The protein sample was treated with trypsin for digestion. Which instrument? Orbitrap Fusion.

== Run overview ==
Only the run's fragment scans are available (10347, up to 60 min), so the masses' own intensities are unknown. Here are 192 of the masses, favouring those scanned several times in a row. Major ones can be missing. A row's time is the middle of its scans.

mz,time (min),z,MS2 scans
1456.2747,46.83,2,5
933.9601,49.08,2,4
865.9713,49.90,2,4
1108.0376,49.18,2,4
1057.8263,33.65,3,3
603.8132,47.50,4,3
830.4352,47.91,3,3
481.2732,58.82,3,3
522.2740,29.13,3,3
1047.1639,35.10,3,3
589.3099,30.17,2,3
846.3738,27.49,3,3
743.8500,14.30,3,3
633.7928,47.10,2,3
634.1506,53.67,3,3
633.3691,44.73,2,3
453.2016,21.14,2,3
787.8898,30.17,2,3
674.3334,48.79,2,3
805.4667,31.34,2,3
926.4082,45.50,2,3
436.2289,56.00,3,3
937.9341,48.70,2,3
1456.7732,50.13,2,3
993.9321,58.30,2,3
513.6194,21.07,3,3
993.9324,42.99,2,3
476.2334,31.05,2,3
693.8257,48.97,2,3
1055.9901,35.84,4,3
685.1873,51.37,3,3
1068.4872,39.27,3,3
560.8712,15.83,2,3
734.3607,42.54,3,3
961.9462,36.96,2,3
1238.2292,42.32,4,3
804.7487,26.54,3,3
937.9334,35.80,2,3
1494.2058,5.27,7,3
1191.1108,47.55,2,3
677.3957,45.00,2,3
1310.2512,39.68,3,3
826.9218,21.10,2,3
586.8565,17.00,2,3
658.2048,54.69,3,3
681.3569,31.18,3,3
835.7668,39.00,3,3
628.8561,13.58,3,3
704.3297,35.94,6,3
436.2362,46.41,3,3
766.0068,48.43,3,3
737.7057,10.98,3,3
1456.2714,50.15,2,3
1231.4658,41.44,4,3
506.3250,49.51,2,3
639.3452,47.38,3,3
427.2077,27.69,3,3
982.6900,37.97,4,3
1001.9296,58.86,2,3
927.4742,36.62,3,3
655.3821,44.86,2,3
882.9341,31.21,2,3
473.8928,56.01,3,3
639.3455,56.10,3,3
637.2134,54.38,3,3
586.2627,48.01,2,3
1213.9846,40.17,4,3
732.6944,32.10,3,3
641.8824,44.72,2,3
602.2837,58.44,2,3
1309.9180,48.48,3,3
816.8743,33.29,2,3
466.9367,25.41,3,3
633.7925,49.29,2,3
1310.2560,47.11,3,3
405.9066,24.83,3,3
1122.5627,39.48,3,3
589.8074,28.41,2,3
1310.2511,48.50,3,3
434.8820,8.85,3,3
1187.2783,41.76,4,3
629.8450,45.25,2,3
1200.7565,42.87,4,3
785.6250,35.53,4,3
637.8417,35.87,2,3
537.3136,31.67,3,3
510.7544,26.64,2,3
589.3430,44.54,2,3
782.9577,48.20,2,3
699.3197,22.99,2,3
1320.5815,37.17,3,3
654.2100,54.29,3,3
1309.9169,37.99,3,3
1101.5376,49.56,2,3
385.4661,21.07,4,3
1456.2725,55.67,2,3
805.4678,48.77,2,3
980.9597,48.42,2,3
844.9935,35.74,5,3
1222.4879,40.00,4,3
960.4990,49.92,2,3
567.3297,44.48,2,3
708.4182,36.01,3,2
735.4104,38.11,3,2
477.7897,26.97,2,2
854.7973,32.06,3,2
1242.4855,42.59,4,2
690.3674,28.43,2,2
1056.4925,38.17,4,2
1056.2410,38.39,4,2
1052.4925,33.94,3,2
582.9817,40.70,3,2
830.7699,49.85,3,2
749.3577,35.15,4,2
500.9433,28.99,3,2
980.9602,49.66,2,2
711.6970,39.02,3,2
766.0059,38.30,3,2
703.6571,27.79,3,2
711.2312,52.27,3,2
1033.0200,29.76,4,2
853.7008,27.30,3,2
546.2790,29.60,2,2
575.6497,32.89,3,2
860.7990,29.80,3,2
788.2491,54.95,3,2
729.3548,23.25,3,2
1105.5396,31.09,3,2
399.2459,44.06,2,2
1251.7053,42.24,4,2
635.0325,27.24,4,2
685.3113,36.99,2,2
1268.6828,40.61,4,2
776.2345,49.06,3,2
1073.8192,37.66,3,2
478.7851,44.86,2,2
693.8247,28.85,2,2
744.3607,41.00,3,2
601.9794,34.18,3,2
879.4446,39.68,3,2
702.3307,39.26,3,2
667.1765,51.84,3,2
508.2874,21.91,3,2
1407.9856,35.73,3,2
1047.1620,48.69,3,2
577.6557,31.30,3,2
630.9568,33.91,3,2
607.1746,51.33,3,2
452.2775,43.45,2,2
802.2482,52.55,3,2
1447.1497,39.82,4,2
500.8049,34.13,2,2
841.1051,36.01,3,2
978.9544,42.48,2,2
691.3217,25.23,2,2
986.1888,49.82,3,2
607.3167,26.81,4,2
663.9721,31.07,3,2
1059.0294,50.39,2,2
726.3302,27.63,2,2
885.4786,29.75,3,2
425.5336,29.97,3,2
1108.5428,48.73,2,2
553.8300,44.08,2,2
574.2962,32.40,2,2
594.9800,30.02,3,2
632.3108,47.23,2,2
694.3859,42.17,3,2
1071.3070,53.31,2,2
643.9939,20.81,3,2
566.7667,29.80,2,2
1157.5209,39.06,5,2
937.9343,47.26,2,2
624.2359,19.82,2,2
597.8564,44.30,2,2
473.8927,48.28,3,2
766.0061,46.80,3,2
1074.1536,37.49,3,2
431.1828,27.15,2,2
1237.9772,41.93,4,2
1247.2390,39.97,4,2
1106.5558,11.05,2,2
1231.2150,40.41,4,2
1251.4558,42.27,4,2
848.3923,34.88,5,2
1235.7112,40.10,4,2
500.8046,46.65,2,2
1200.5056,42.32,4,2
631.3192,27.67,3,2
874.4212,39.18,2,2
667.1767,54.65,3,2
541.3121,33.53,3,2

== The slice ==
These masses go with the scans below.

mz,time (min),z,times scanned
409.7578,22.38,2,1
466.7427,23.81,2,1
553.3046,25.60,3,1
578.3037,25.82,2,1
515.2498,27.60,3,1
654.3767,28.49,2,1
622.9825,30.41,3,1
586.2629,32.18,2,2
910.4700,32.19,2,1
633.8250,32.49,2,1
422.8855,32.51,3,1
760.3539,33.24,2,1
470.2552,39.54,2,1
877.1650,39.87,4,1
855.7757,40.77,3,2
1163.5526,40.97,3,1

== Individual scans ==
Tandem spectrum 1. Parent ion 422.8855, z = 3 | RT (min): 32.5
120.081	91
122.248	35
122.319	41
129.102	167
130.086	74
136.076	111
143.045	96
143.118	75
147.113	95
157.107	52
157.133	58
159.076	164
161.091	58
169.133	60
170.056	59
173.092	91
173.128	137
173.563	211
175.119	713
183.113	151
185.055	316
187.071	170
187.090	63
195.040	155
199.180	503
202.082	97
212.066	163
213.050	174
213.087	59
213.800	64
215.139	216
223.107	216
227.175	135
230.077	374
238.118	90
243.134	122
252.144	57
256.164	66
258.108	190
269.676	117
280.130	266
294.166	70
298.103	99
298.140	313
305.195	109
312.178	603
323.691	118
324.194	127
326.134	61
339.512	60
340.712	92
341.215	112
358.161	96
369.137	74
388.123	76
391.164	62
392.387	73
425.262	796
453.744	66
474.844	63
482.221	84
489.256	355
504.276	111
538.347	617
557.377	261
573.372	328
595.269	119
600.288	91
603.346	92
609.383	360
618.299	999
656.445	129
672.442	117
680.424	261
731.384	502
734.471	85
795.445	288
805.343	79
Top candidate: DNLEDAALLHR
Posterior probability: 0.99
Peak labels: 425.262 = y3, 175.119 = y1, 538.347 = y4, 312.178 = y2, 230.077 = b2, 609.383 = y5, 795.445 = y7, 680.424 = y6, 258.108 = internal DAA, 213.050 = b2-17, 212.066 = b2-18, 269.676 = y4(2+), 305.195 = y5(2+), 202.082 = a2, 358.161 = internal LED, 340.712 = y6(2+), 294.166 = y2-18, 256.164 = internal AAL, 453.744 = y8-18(2+), 326.134 = b3-17, 157.107 = y1-18

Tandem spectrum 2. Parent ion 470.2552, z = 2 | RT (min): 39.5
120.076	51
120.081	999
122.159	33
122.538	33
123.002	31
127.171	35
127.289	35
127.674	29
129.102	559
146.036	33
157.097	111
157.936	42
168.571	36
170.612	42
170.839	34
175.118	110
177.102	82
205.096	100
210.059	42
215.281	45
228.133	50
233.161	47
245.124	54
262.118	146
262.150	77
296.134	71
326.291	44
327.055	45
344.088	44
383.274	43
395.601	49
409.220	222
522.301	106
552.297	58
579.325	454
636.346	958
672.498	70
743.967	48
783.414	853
Top candidate: GVFGGLFSR
Posterior probability: 0.99
Peak labels: 120.081 = imm(F), 636.346 = y6, 783.414 = y7, 129.102 = a2, 579.325 = y5, 409.220 = y3, 262.118 = internal FGG, 157.097 = b2, 175.118 = y1, 522.301 = y4, 205.096 = internal FG, 177.102 = internal FG-28, 262.150 = y2, 245.124 = y2-17, 228.133 = internal GGL

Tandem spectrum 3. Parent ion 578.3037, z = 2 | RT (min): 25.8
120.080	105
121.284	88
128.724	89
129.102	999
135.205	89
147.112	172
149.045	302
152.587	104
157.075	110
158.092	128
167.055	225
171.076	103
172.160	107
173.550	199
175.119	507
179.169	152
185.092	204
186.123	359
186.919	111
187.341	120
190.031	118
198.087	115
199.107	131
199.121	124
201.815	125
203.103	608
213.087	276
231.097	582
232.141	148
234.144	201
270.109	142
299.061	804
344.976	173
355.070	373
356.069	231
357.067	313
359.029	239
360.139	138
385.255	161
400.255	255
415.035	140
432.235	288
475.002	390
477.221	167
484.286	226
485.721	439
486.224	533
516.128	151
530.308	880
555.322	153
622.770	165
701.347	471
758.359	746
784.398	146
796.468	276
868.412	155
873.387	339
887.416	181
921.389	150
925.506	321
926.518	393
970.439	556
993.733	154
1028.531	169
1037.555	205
Top candidate: TEELQAHLSK
Posterior probability: 0.99
Peak labels: 129.102 = y1-18, 203.103 = a2, 231.097 = b2, 925.506 = y8, 796.468 = y7, 213.087 = b2-18, 484.286 = y4, 234.144 = y2, 147.112 = y1, 555.322 = y5, 360.139 = b3

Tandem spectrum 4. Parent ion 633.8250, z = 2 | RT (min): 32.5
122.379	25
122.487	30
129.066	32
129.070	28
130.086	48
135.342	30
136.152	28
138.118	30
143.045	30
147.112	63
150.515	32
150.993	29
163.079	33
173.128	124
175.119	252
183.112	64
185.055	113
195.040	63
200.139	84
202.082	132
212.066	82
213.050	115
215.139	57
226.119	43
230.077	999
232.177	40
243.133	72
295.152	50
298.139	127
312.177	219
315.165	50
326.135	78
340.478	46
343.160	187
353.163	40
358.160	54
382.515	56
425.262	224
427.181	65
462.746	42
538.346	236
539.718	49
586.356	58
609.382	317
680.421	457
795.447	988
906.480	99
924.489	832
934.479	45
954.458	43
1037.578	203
Same neutral mass as scan 1, at another charge and at about the same time. Recurring here: that scan's b2, y1, y2, y3, y4, y5, y6 and y7.
Top candidate: DNLEDAALLHR
Posterior probability: 0.99
Peak labels: 230.077 = b2, 795.447 = y7, 924.489 = y8, 680.421 = y6, 609.382 = y5, 175.119 = y1, 538.346 = y4, 425.262 = y3, 312.177 = y2, 1037.578 = y9, 343.160 = b3, 202.082 = a2, 213.050 = b2-17, 906.480 = y8-18, 212.066 = b2-18, 326.135 = b3-17, 243.133 = internal LE, 215.139 = internal LE-28, 358.160 = internal LED, 295.152 = y2-17, 315.165 = a3, 462.746 = y8(2+)

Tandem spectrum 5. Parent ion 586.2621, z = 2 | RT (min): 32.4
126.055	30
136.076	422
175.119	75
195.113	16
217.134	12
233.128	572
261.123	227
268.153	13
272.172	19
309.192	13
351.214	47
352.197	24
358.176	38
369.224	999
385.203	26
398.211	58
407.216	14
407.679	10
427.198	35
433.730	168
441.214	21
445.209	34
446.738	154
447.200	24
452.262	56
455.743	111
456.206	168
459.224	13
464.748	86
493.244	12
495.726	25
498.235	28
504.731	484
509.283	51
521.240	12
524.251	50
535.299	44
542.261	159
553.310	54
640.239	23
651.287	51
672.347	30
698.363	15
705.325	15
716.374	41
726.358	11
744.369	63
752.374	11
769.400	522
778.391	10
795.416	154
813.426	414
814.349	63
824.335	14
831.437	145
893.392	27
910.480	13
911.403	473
Top candidate: YPPYTT(+79.97)PPR
Posterior probability: 0.90
Alternatives: YPPYT(+79.97)TPPR (confidence 0.10)
These differ only in where the modification sits.
Peak labels under the best match: 369.224 = y3, 233.128 = a2, 504.731 = y8(2+), 911.403 = y7, 136.076 = imm(Y), 813.426 = y7-98, 261.123 = b2, 456.206 = y7(2+), 455.743 = y8-98(2+), 175.119 = y1, 814.349 = y6, 452.262 = y4-98, 553.310 = y5-98, 651.287 = y5, 351.214 = y3-18, 716.374 = y6-98, 358.176 = b3, 893.392 = y7-18, 495.726 = y8-18(2+), 352.197 = y3-17, 447.200 = y7-18(2+), 640.239 = internal PPYTT(+79.97), 272.172 = y2, 195.113 = internal PP, 705.325 = b6-98, 407.216 = y7-98(2+), 910.480 = y8-98, 459.224 = internal PPYT, 493.244 = a4, 521.240 = b4, 407.679 = y6(2+)

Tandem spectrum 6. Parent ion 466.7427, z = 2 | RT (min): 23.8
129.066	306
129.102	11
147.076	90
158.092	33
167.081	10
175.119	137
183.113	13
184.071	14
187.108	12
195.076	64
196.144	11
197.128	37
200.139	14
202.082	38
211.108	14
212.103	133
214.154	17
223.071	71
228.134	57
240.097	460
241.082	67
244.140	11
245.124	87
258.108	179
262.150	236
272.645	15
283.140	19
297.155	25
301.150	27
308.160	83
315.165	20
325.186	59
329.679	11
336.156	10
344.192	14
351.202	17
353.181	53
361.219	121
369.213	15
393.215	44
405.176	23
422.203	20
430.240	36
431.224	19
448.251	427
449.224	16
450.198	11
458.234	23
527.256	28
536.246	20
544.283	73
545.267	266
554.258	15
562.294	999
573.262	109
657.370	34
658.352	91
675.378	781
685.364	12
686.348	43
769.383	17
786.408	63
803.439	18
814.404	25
Top candidate: EQDKAVSR
Posterior probability: 0.85
Peak labels: 675.378 = y6, 240.097 = b2-18, 262.150 = y2, 258.108 = b2, 175.119 = y1, 361.219 = y3, 658.352 = y6-17, 245.124 = y2-17, 241.082 = b2-17, 786.408 = y7-17, 393.215 = y7-18(2+), 657.370 = y6-18, 158.092 = y1-17, 458.234 = precursor-17(2+), 315.165 = internal DKA, 803.439 = y7, 554.258 = b5-18, 344.192 = y3-17, 200.139 = internal KA, 187.108 = internal VS, 329.679 = y6-17(2+), 244.140 = y2-18

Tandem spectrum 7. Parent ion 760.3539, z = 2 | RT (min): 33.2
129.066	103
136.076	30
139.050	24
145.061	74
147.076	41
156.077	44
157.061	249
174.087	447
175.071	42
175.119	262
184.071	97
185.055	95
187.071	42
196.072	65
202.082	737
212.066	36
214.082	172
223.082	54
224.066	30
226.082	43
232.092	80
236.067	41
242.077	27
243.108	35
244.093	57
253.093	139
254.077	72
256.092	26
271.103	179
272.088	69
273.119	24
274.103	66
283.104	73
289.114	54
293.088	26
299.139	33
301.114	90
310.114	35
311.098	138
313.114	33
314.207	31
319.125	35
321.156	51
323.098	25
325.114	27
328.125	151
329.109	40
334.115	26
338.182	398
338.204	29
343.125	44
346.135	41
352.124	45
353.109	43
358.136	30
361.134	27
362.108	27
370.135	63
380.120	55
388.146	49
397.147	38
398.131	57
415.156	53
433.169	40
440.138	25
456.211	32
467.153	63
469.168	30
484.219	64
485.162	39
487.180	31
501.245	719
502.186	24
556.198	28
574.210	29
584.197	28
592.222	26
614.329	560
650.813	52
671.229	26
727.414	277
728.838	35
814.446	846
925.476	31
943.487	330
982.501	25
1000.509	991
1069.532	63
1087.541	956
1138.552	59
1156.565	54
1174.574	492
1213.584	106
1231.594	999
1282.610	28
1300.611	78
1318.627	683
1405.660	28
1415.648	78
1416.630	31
Top candidate: NSSGSSGESLLYYR
Posterior probability: 0.99
Peak labels: 1231.594 = y11, 1000.509 = y8, 1087.541 = y9, 814.446 = y6, 202.082 = b2, 501.245 = y3, 1318.627 = y12, 614.329 = y4, 1174.574 = y10, 174.087 = a2, 338.182 = y2, 943.487 = y7, 727.414 = y5, 175.119 = y1, 157.061 = internal SS-18, 271.103 = b3-18, 214.082 = internal SSG-18, 328.125 = b4-18, 1213.584 = y11-18, 184.071 = b2-18, 185.055 = b2-17, 232.092 = internal SSG, 1300.611 = y12-18, 145.061 = internal SG, 272.088 = b3-17, 274.103 = internal SGE, 484.219 = y3-17, 1069.532 = y9-18, 289.114 = b3, 1156.565 = y10-18, 415.156 = b5-18, 650.813 = y12-18(2+), 321.156 = y2-17, 175.071 = internal SS, 187.071 = internal GE, 147.076 = internal SS-28, 346.135 = b4, 329.109 = b4-17, 433.169 = b5, 319.125 = internal SSGS, 925.476 = y7-18, 314.207 = internal SLL, 136.076 = imm(Y), 1405.660 = y13, 361.134 = internal SSGE, 256.092 = internal SGE-18, 982.501 = y8-18, 502.186 = b6-18

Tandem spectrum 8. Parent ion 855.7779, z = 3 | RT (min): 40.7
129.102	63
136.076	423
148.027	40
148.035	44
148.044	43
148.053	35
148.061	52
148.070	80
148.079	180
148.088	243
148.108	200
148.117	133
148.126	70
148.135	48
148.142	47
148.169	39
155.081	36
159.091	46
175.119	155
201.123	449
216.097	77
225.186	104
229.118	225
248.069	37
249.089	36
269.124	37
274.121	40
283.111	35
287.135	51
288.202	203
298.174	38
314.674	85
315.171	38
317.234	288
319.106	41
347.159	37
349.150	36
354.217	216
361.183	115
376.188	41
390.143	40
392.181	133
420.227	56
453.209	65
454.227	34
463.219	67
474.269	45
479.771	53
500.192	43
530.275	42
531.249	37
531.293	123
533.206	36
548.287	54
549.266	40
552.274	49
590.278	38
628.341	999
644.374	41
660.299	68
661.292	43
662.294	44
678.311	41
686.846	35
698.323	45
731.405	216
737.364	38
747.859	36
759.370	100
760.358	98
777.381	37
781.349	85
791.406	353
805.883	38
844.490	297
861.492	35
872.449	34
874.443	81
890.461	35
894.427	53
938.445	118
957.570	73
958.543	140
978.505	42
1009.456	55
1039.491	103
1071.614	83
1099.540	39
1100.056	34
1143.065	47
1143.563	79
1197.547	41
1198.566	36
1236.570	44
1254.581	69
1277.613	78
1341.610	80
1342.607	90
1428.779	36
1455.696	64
Top candidate: VTDHVNDLDKEEVNIISGALDLR
Posterior probability: 0.99
Peak labels: 201.123 = b2, 844.490 = y8, 731.405 = y7, 288.202 = y2, 175.119 = y1, 781.349 = b7, 1071.614 = y10, 216.097 = internal SGA, 957.570 = y9, 453.209 = b4, 1009.456 = b9, 894.427 = b8, 552.274 = b5, 698.323 = b12(2+), 644.374 = y6, 747.859 = b13(2+), 1428.779 = y13

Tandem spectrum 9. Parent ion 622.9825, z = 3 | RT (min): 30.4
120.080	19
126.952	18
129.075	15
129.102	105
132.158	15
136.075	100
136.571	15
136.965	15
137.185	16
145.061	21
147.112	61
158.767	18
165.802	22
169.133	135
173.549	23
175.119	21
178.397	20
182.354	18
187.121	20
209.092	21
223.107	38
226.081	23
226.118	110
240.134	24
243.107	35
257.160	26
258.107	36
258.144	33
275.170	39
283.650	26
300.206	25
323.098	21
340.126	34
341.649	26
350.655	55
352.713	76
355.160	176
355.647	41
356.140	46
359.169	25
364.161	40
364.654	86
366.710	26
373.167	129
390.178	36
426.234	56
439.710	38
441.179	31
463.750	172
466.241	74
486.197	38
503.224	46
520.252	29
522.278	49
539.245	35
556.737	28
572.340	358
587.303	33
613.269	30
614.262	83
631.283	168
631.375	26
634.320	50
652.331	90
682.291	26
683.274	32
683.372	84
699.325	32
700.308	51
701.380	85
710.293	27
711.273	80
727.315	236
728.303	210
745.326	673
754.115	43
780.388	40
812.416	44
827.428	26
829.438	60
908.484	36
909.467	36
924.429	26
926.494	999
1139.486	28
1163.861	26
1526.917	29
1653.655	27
Top candidate: QPYNQNPVPQEPSIQK
Posterior probability: 0.99
Peak labels: 926.494 = y8, 745.326 = b6, 572.340 = y5, 727.315 = b6-18, 728.303 = b6-17, 355.160 = internal PQE, 463.750 = y8(2+), 631.283 = b5, 226.118 = b2, 129.102 = y1-18, 136.075 = imm(Y), 652.331 = internal PQEPSI, 701.380 = y6, 683.372 = y6-18, 614.262 = b5-17, 147.112 = y1, 829.438 = y7, 426.234 = internal PSIQ, 503.224 = b4, 812.416 = y7-17, 275.170 = y2, 486.197 = b4-17, 258.107 = internal QE, 908.484 = y8-18, 909.467 = y8-17, 539.245 = internal PQEPS, 243.107 = internal NQ, 258.144 = y2-17, 613.269 = b5-18, 924.429 = b8-17, 257.160 = y2-18, 209.092 = b2-17

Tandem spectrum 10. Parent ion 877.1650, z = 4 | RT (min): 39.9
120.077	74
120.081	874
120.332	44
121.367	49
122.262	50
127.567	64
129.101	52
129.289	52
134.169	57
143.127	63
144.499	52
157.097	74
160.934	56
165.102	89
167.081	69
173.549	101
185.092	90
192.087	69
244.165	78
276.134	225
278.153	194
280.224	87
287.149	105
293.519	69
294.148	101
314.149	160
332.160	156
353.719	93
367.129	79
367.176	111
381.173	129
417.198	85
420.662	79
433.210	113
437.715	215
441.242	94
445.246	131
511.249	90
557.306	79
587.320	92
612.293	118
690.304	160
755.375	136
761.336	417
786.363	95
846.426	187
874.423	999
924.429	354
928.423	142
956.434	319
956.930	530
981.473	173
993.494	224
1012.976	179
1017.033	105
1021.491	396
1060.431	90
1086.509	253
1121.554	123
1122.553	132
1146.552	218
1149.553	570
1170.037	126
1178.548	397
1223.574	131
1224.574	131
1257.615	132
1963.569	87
Top candidate: FRC(+57.02)PEALFQPSFLGM(+15.99)EANGIHETTYNSIMK via the M+1 peak
Posterior probability: 0.90
Peak labels: 874.423 = b7, 120.081 = imm(F), 1149.553 = b9, 956.930 = y17(2+)+i, 761.336 = b6, 1178.548 = y21(2+), 1021.491 = b8, 924.429 = y17-64(2+), 956.434 = y17(2+), 1086.509 = y9, 276.134 = internal FQ, 993.494 = a8, 1146.552 = y21-64(2+), 437.715 = b7(2+), 278.153 = y2, 846.426 = a7, 1012.976 = y18(2+), 690.304 = b5, 314.149 = internal PSF-18, 332.160 = internal PSF, 755.375 = y6, 1122.553 = a9+i, 445.246 = internal PSFL, 1223.574 = y10, 1224.574 = y10+i, 381.173 = b6(2+), 1170.037 = y21-17(2+), 1121.554 = a9, 612.293 = y10(2+), 287.149 = b2-17, 185.092 = internal PS, 511.249 = b8(2+), 157.097 = internal PS-28, 167.081 = internal PS-18, 129.101 = y1-18

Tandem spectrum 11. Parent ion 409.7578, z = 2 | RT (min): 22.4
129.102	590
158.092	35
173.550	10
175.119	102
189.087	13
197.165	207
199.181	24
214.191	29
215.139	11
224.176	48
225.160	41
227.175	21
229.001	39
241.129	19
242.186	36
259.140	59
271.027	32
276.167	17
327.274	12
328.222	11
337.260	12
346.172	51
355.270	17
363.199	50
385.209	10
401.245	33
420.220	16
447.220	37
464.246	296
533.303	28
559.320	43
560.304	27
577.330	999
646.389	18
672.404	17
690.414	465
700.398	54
Top candidate: KIITSTR
Posterior probability: 0.99
Peak labels: 577.330 = y5, 690.414 = y6, 464.246 = y4, 175.119 = y1, 259.140 = y2-17, 346.172 = y3-17, 363.199 = y3, 224.176 = b2-18, 559.320 = y5-18, 225.160 = b2-17, 447.220 = y4-17, 242.186 = b2, 158.092 = y1-17, 401.245 = precursor-17(2+), 214.191 = a2, 560.304 = y5-17, 199.181 = internal II-28, 227.175 = internal II, 276.167 = y2, 672.404 = y6-18, 355.270 = b3, 189.087 = internal TS, 337.260 = b3-18, 327.274 = a3, 215.139 = internal IT, 328.222 = internal IIT

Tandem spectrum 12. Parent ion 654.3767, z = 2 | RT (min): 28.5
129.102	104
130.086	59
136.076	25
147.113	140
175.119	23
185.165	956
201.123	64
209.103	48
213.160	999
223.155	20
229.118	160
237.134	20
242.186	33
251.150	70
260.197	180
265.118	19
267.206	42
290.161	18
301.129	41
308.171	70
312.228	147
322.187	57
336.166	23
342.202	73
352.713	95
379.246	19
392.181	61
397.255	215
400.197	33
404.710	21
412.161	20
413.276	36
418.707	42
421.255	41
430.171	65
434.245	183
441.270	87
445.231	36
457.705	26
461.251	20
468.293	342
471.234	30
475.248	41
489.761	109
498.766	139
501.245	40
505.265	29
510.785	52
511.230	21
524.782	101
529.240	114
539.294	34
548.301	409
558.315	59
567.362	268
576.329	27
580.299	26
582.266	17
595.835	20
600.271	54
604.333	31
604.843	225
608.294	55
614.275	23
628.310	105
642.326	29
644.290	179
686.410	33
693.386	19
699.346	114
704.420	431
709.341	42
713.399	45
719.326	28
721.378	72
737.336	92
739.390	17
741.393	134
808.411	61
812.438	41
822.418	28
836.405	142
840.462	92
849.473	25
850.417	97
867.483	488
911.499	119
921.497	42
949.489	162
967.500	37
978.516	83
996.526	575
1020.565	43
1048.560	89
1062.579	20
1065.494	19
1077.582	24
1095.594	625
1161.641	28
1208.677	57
Top candidate: VLVEYHVAHLK
Posterior probability: 0.99
Peak labels: 213.160 = b2, 185.165 = a2, 1095.594 = y9, 996.526 = y8, 867.483 = y7, 704.420 = y6, 548.301 = y9(2+), 468.293 = y4, 567.362 = y5, 604.843 = y10(2+), 397.255 = y3, 434.245 = y7(2+), 260.197 = y2, 229.118 = internal VE, 312.228 = b3, 147.113 = y1, 498.766 = y8(2+), 741.393 = b6, 911.499 = b8, 529.240 = internal VEYH, 489.761 = y8-18(2+), 129.102 = y1-18, 524.782 = b9(2+), 352.713 = y6(2+), 840.462 = b7, 1048.560 = b9, 441.270 = b4, 978.516 = y8-18, 342.202 = internal LVE, 251.150 = internal HL, 308.171 = internal HVA, 430.171 = internal EYH, 201.123 = internal VE-28, 392.181 = internal VEY, 130.086 = y1-17, 1208.677 = y10, 322.187 = internal AHL, 209.103 = internal AH, 713.399 = a6, 1020.565 = a9, 421.255 = internal VAHL, 301.129 = internal YH, 445.231 = internal HVAH, 413.276 = a4, 539.294 = y9-18(2+), 242.186 = y2-18, 400.197 = internal YHV, 604.333 = b5, 471.234 = internal YHVA, 505.265 = internal LVEY, 1161.641 = b10, 136.076 = imm(Y), 1077.582 = y9-18, 223.155 = internal HL-28, 237.134 = internal HV, 595.835 = y10-18(2+), 412.161 = internal EYH-18, 379.246 = y3-18

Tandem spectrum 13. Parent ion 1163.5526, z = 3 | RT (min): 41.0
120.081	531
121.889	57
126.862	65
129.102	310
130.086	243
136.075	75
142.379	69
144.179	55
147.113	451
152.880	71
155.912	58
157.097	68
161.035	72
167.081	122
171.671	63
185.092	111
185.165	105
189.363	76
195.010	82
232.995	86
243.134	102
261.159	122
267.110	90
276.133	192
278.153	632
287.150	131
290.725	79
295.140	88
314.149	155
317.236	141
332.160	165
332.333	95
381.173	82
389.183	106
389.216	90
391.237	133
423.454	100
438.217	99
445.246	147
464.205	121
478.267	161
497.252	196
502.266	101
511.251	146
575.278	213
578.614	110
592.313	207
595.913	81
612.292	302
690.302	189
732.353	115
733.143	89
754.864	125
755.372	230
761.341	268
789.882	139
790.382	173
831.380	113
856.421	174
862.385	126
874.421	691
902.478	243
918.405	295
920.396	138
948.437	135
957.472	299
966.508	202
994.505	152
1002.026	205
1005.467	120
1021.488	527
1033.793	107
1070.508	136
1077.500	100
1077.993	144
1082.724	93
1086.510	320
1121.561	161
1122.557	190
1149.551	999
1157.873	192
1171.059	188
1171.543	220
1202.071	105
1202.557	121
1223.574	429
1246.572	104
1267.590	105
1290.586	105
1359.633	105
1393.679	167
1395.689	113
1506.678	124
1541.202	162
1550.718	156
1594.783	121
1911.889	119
Top candidate: FRC(+57.02)PEALFQPSFLGMEANGIHETTYNSIMK
Posterior probability: 0.99
Peak labels: 1149.551 = b9, 874.421 = b7, 278.153 = y2, 120.081 = imm(F), 1021.488 = b8, 147.113 = y1, 1223.574 = y10, 1086.510 = y9, 129.102 = y1-18, 612.292 = y10(2+), 957.472 = y8, 761.341 = b6, 130.086 = y1-17, 755.372 = y6, 575.278 = b9(2+), 592.313 = y5, 276.133 = internal FQ, 1157.873 = precursor-17(3+), 1122.557 = a9+i, 690.302 = b5, 856.421 = y7, 790.382 = y14(2+)+i, 1393.679 = y12, 332.160 = internal PSF, 1541.202 = b27-17(2+), 478.267 = y4, 1121.561 = a9, 314.149 = internal PSF-18, 445.246 = internal PSFL, 511.251 = b8(2+), 789.882 = y14(2+), 948.437 = y17(2+), 391.237 = y3, 287.150 = b2-17, 167.081 = internal PS-18, 261.159 = internal LF, 464.205 = b3, 732.353 = b12-17(2+), 185.092 = internal PS, 1202.071 = b21(2+), 502.266 = internal PSFLG, 389.216 = internal LFQ, 267.110 = internal HE, 381.173 = b6(2+), 136.075 = imm(Y), 157.097 = internal PS-28

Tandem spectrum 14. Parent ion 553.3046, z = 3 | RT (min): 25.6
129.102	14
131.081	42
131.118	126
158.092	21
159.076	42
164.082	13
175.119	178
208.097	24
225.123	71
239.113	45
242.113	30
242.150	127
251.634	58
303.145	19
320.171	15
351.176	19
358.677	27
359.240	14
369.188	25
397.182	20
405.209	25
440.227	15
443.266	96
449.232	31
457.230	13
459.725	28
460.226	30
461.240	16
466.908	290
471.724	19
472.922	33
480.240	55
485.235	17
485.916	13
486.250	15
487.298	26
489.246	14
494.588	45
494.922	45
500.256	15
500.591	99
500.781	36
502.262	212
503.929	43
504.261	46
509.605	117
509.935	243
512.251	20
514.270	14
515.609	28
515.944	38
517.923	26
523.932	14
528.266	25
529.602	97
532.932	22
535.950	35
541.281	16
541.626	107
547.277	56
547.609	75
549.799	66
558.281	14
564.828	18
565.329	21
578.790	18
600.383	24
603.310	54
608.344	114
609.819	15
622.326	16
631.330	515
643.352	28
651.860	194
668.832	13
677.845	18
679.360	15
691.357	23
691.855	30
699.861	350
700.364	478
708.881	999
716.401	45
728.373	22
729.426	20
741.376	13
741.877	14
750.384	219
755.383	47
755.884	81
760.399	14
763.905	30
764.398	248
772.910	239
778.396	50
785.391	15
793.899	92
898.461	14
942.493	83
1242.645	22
Top candidate: LQNSSKDRELQALR
Posterior probability: 0.99
Peak labels: 708.881 = y12(2+), 700.364 = y12-17(2+), 764.398 = y13-17(2+), 772.910 = y13(2+), 651.860 = y11(2+), 175.119 = y1, 242.150 = b2, 608.344 = y10(2+), 443.266 = y7(2+), 225.123 = b2-17, 515.944 = y13(3+)+i, 500.781 = y8(2+), 472.922 = y12(3+), 763.905 = y13-18(2+), 643.352 = y11-17(2+), 515.609 = y13(3+), 487.298 = y4, 600.383 = y5, 158.092 = y1-17, 565.329 = y9(2+)+i, 512.251 = b5-18, 729.426 = y6, 564.828 = y9(2+), 359.240 = y3
Further peaks fit a co-eluting peptide: ASTHYRPELTPTER/3 at m/z 553.28, with 159.076 = b2, 397.182 = b4, 405.209 = y3, 502.262 = y4, 603.310 = y5, 942.493 = y8

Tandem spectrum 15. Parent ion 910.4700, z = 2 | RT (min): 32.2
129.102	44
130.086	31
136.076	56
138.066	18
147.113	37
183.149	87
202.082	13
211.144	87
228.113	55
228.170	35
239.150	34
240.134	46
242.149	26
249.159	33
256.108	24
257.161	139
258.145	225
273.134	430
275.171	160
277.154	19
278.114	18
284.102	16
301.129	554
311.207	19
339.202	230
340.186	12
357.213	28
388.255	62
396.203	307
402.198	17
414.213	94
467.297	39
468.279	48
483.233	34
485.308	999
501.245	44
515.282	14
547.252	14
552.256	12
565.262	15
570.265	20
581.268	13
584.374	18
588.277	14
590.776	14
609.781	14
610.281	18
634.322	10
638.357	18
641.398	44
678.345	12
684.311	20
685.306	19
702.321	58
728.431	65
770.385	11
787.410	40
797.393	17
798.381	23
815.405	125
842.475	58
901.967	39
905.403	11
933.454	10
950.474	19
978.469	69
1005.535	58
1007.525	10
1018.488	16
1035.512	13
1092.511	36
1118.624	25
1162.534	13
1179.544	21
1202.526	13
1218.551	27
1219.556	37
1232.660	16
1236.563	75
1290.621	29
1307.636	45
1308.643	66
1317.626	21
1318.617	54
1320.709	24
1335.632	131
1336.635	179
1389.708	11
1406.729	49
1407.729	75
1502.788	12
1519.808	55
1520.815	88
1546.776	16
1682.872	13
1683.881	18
Top candidate: HYLSSNLYNSGVPLQK
Posterior probability: 0.99
Peak labels: 485.308 = y4, 301.129 = b2, 273.134 = a2, 396.203 = b3-18, 339.202 = internal PLQ, 258.145 = y2-17, 1336.635 = b12+i, 275.171 = y2, 257.161 = y2-18, 1335.632 = b12, 815.405 = b7, 414.213 = b3, 1520.815 = y14+i, 183.149 = internal PL-28, 211.144 = internal PL, 1236.563 = b11, 1407.729 = y13+i, 978.469 = b8, 1308.643 = a12+i, 728.431 = y7, 388.255 = y3, 1005.535 = y9, 842.475 = y8, 702.321 = b6, 136.076 = imm(Y), 1519.808 = y14, 1318.617 = b12-17, 1406.729 = y13, 468.279 = y4-17, 1307.636 = a12, 129.102 = y1-18, 501.245 = b4, 641.398 = y6, 787.410 = a7, 467.297 = y4-18, 147.113 = y1, 1219.556 = b11-18+i, 1092.511 = b9, 483.233 = b4-18, 249.159 = internal YL-28, 130.086 = y1-17, 1218.551 = b11-18, 242.149 = internal LQ, 1118.624 = y10, 798.381 = b7-17, 1179.544 = b10, 1317.626 = b12-18, 570.265 = b5-18, 684.311 = b6-18, 950.474 = a8, 277.154 = internal YL, 584.374 = y5, 1683.881 = y15+i, 278.114 = internal YN, 610.281 = b11-18(2+)+i, 402.198 = internal LSSN, 797.393 = b7-18, 1232.660 = y11, 609.781 = b11-18(2+), 588.277 = b5, 581.268 = b10-18(2+), 1682.872 = y15, 202.082 = internal SN, 1502.788 = y14-17, 1389.708 = y13-17

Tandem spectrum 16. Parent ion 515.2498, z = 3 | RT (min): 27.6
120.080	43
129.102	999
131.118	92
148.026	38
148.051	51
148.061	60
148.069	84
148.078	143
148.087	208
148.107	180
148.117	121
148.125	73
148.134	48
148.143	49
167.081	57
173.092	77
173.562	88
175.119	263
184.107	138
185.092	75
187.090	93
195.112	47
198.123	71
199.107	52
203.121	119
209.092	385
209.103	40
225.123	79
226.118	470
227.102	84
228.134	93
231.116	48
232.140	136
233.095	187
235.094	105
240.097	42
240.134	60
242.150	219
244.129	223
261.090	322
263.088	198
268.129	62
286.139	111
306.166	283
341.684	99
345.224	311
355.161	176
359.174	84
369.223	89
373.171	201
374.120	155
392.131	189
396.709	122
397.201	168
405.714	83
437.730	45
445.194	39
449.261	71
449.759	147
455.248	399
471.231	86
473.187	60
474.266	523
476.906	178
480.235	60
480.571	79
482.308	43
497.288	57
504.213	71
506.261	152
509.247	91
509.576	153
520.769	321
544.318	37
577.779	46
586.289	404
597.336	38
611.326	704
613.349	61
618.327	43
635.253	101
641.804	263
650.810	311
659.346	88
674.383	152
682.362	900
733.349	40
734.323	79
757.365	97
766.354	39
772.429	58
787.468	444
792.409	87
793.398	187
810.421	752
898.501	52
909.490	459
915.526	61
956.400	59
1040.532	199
Top candidate: DKEMMVQAHELGR
Posterior probability: 0.99
Peak labels: 682.362 = y6, 810.421 = y7, 611.326 = y5, 474.266 = y4, 226.118 = b2-18, 909.490 = y8, 586.289 = y10(2+), 455.248 = y8(2+), 261.090 = internal EM, 520.769 = y9(2+), 345.224 = y3, 650.810 = y11(2+), 306.166 = y5(2+), 641.804 = y11-18(2+), 175.119 = y1, 244.129 = b2, 373.171 = b3, 1040.532 = y9, 263.088 = internal MM, 392.131 = internal EMM, 793.398 = y7-17, 233.095 = internal EM-28, 476.906 = y12(3+), 355.161 = b3-18, 397.201 = y7-17(2+), 374.120 = internal EMM-18, 509.576 = precursor-17(3+), 232.140 = y2, 396.709 = y7-18(2+), 203.121 = internal MV-28, 235.094 = internal MM-28, 635.253 = b5, 341.684 = y6(2+), 187.090 = b3(2+), 228.134 = internal VQ, 509.247 = precursor-18(3+), 792.409 = y7-18, 227.102 = b2-17, 359.174 = internal MVQ, 405.714 = y7(2+), 734.323 = b6, 504.213 = b4, 231.116 = internal MV, 577.779 = y10-17(2+), 209.103 = internal AH

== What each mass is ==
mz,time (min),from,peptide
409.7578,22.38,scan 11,KIITSTR
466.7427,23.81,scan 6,EQDKAVSR
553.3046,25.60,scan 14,LQNSSKDRELQALR
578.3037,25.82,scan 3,TEELQAHLSK
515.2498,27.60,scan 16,DKEMMVQAHELGR
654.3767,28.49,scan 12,VLVEYHVAHLK
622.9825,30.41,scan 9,QPYNQNPVPQEPSIQK
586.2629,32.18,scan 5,YPPYTT(+79.97)PPR (site uncertain)
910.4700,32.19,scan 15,HYLSSNLYNSGVPLQK
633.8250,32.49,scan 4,DNLEDAALLHR
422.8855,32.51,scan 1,DNLEDAALLHR
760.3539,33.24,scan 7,NSSGSSGESLLYYR
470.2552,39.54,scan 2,GVFGGLFSR
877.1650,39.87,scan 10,FRC(+57.02)PEALFQPSFLGM(+15.99)EANGIHETTYNSIMK via the M+1 peak
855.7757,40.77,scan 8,VTDHVNDLDKEEVNIISGALDLR
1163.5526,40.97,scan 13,FRC(+57.02)PEALFQPSFLGMEANGIHETTYNSIMK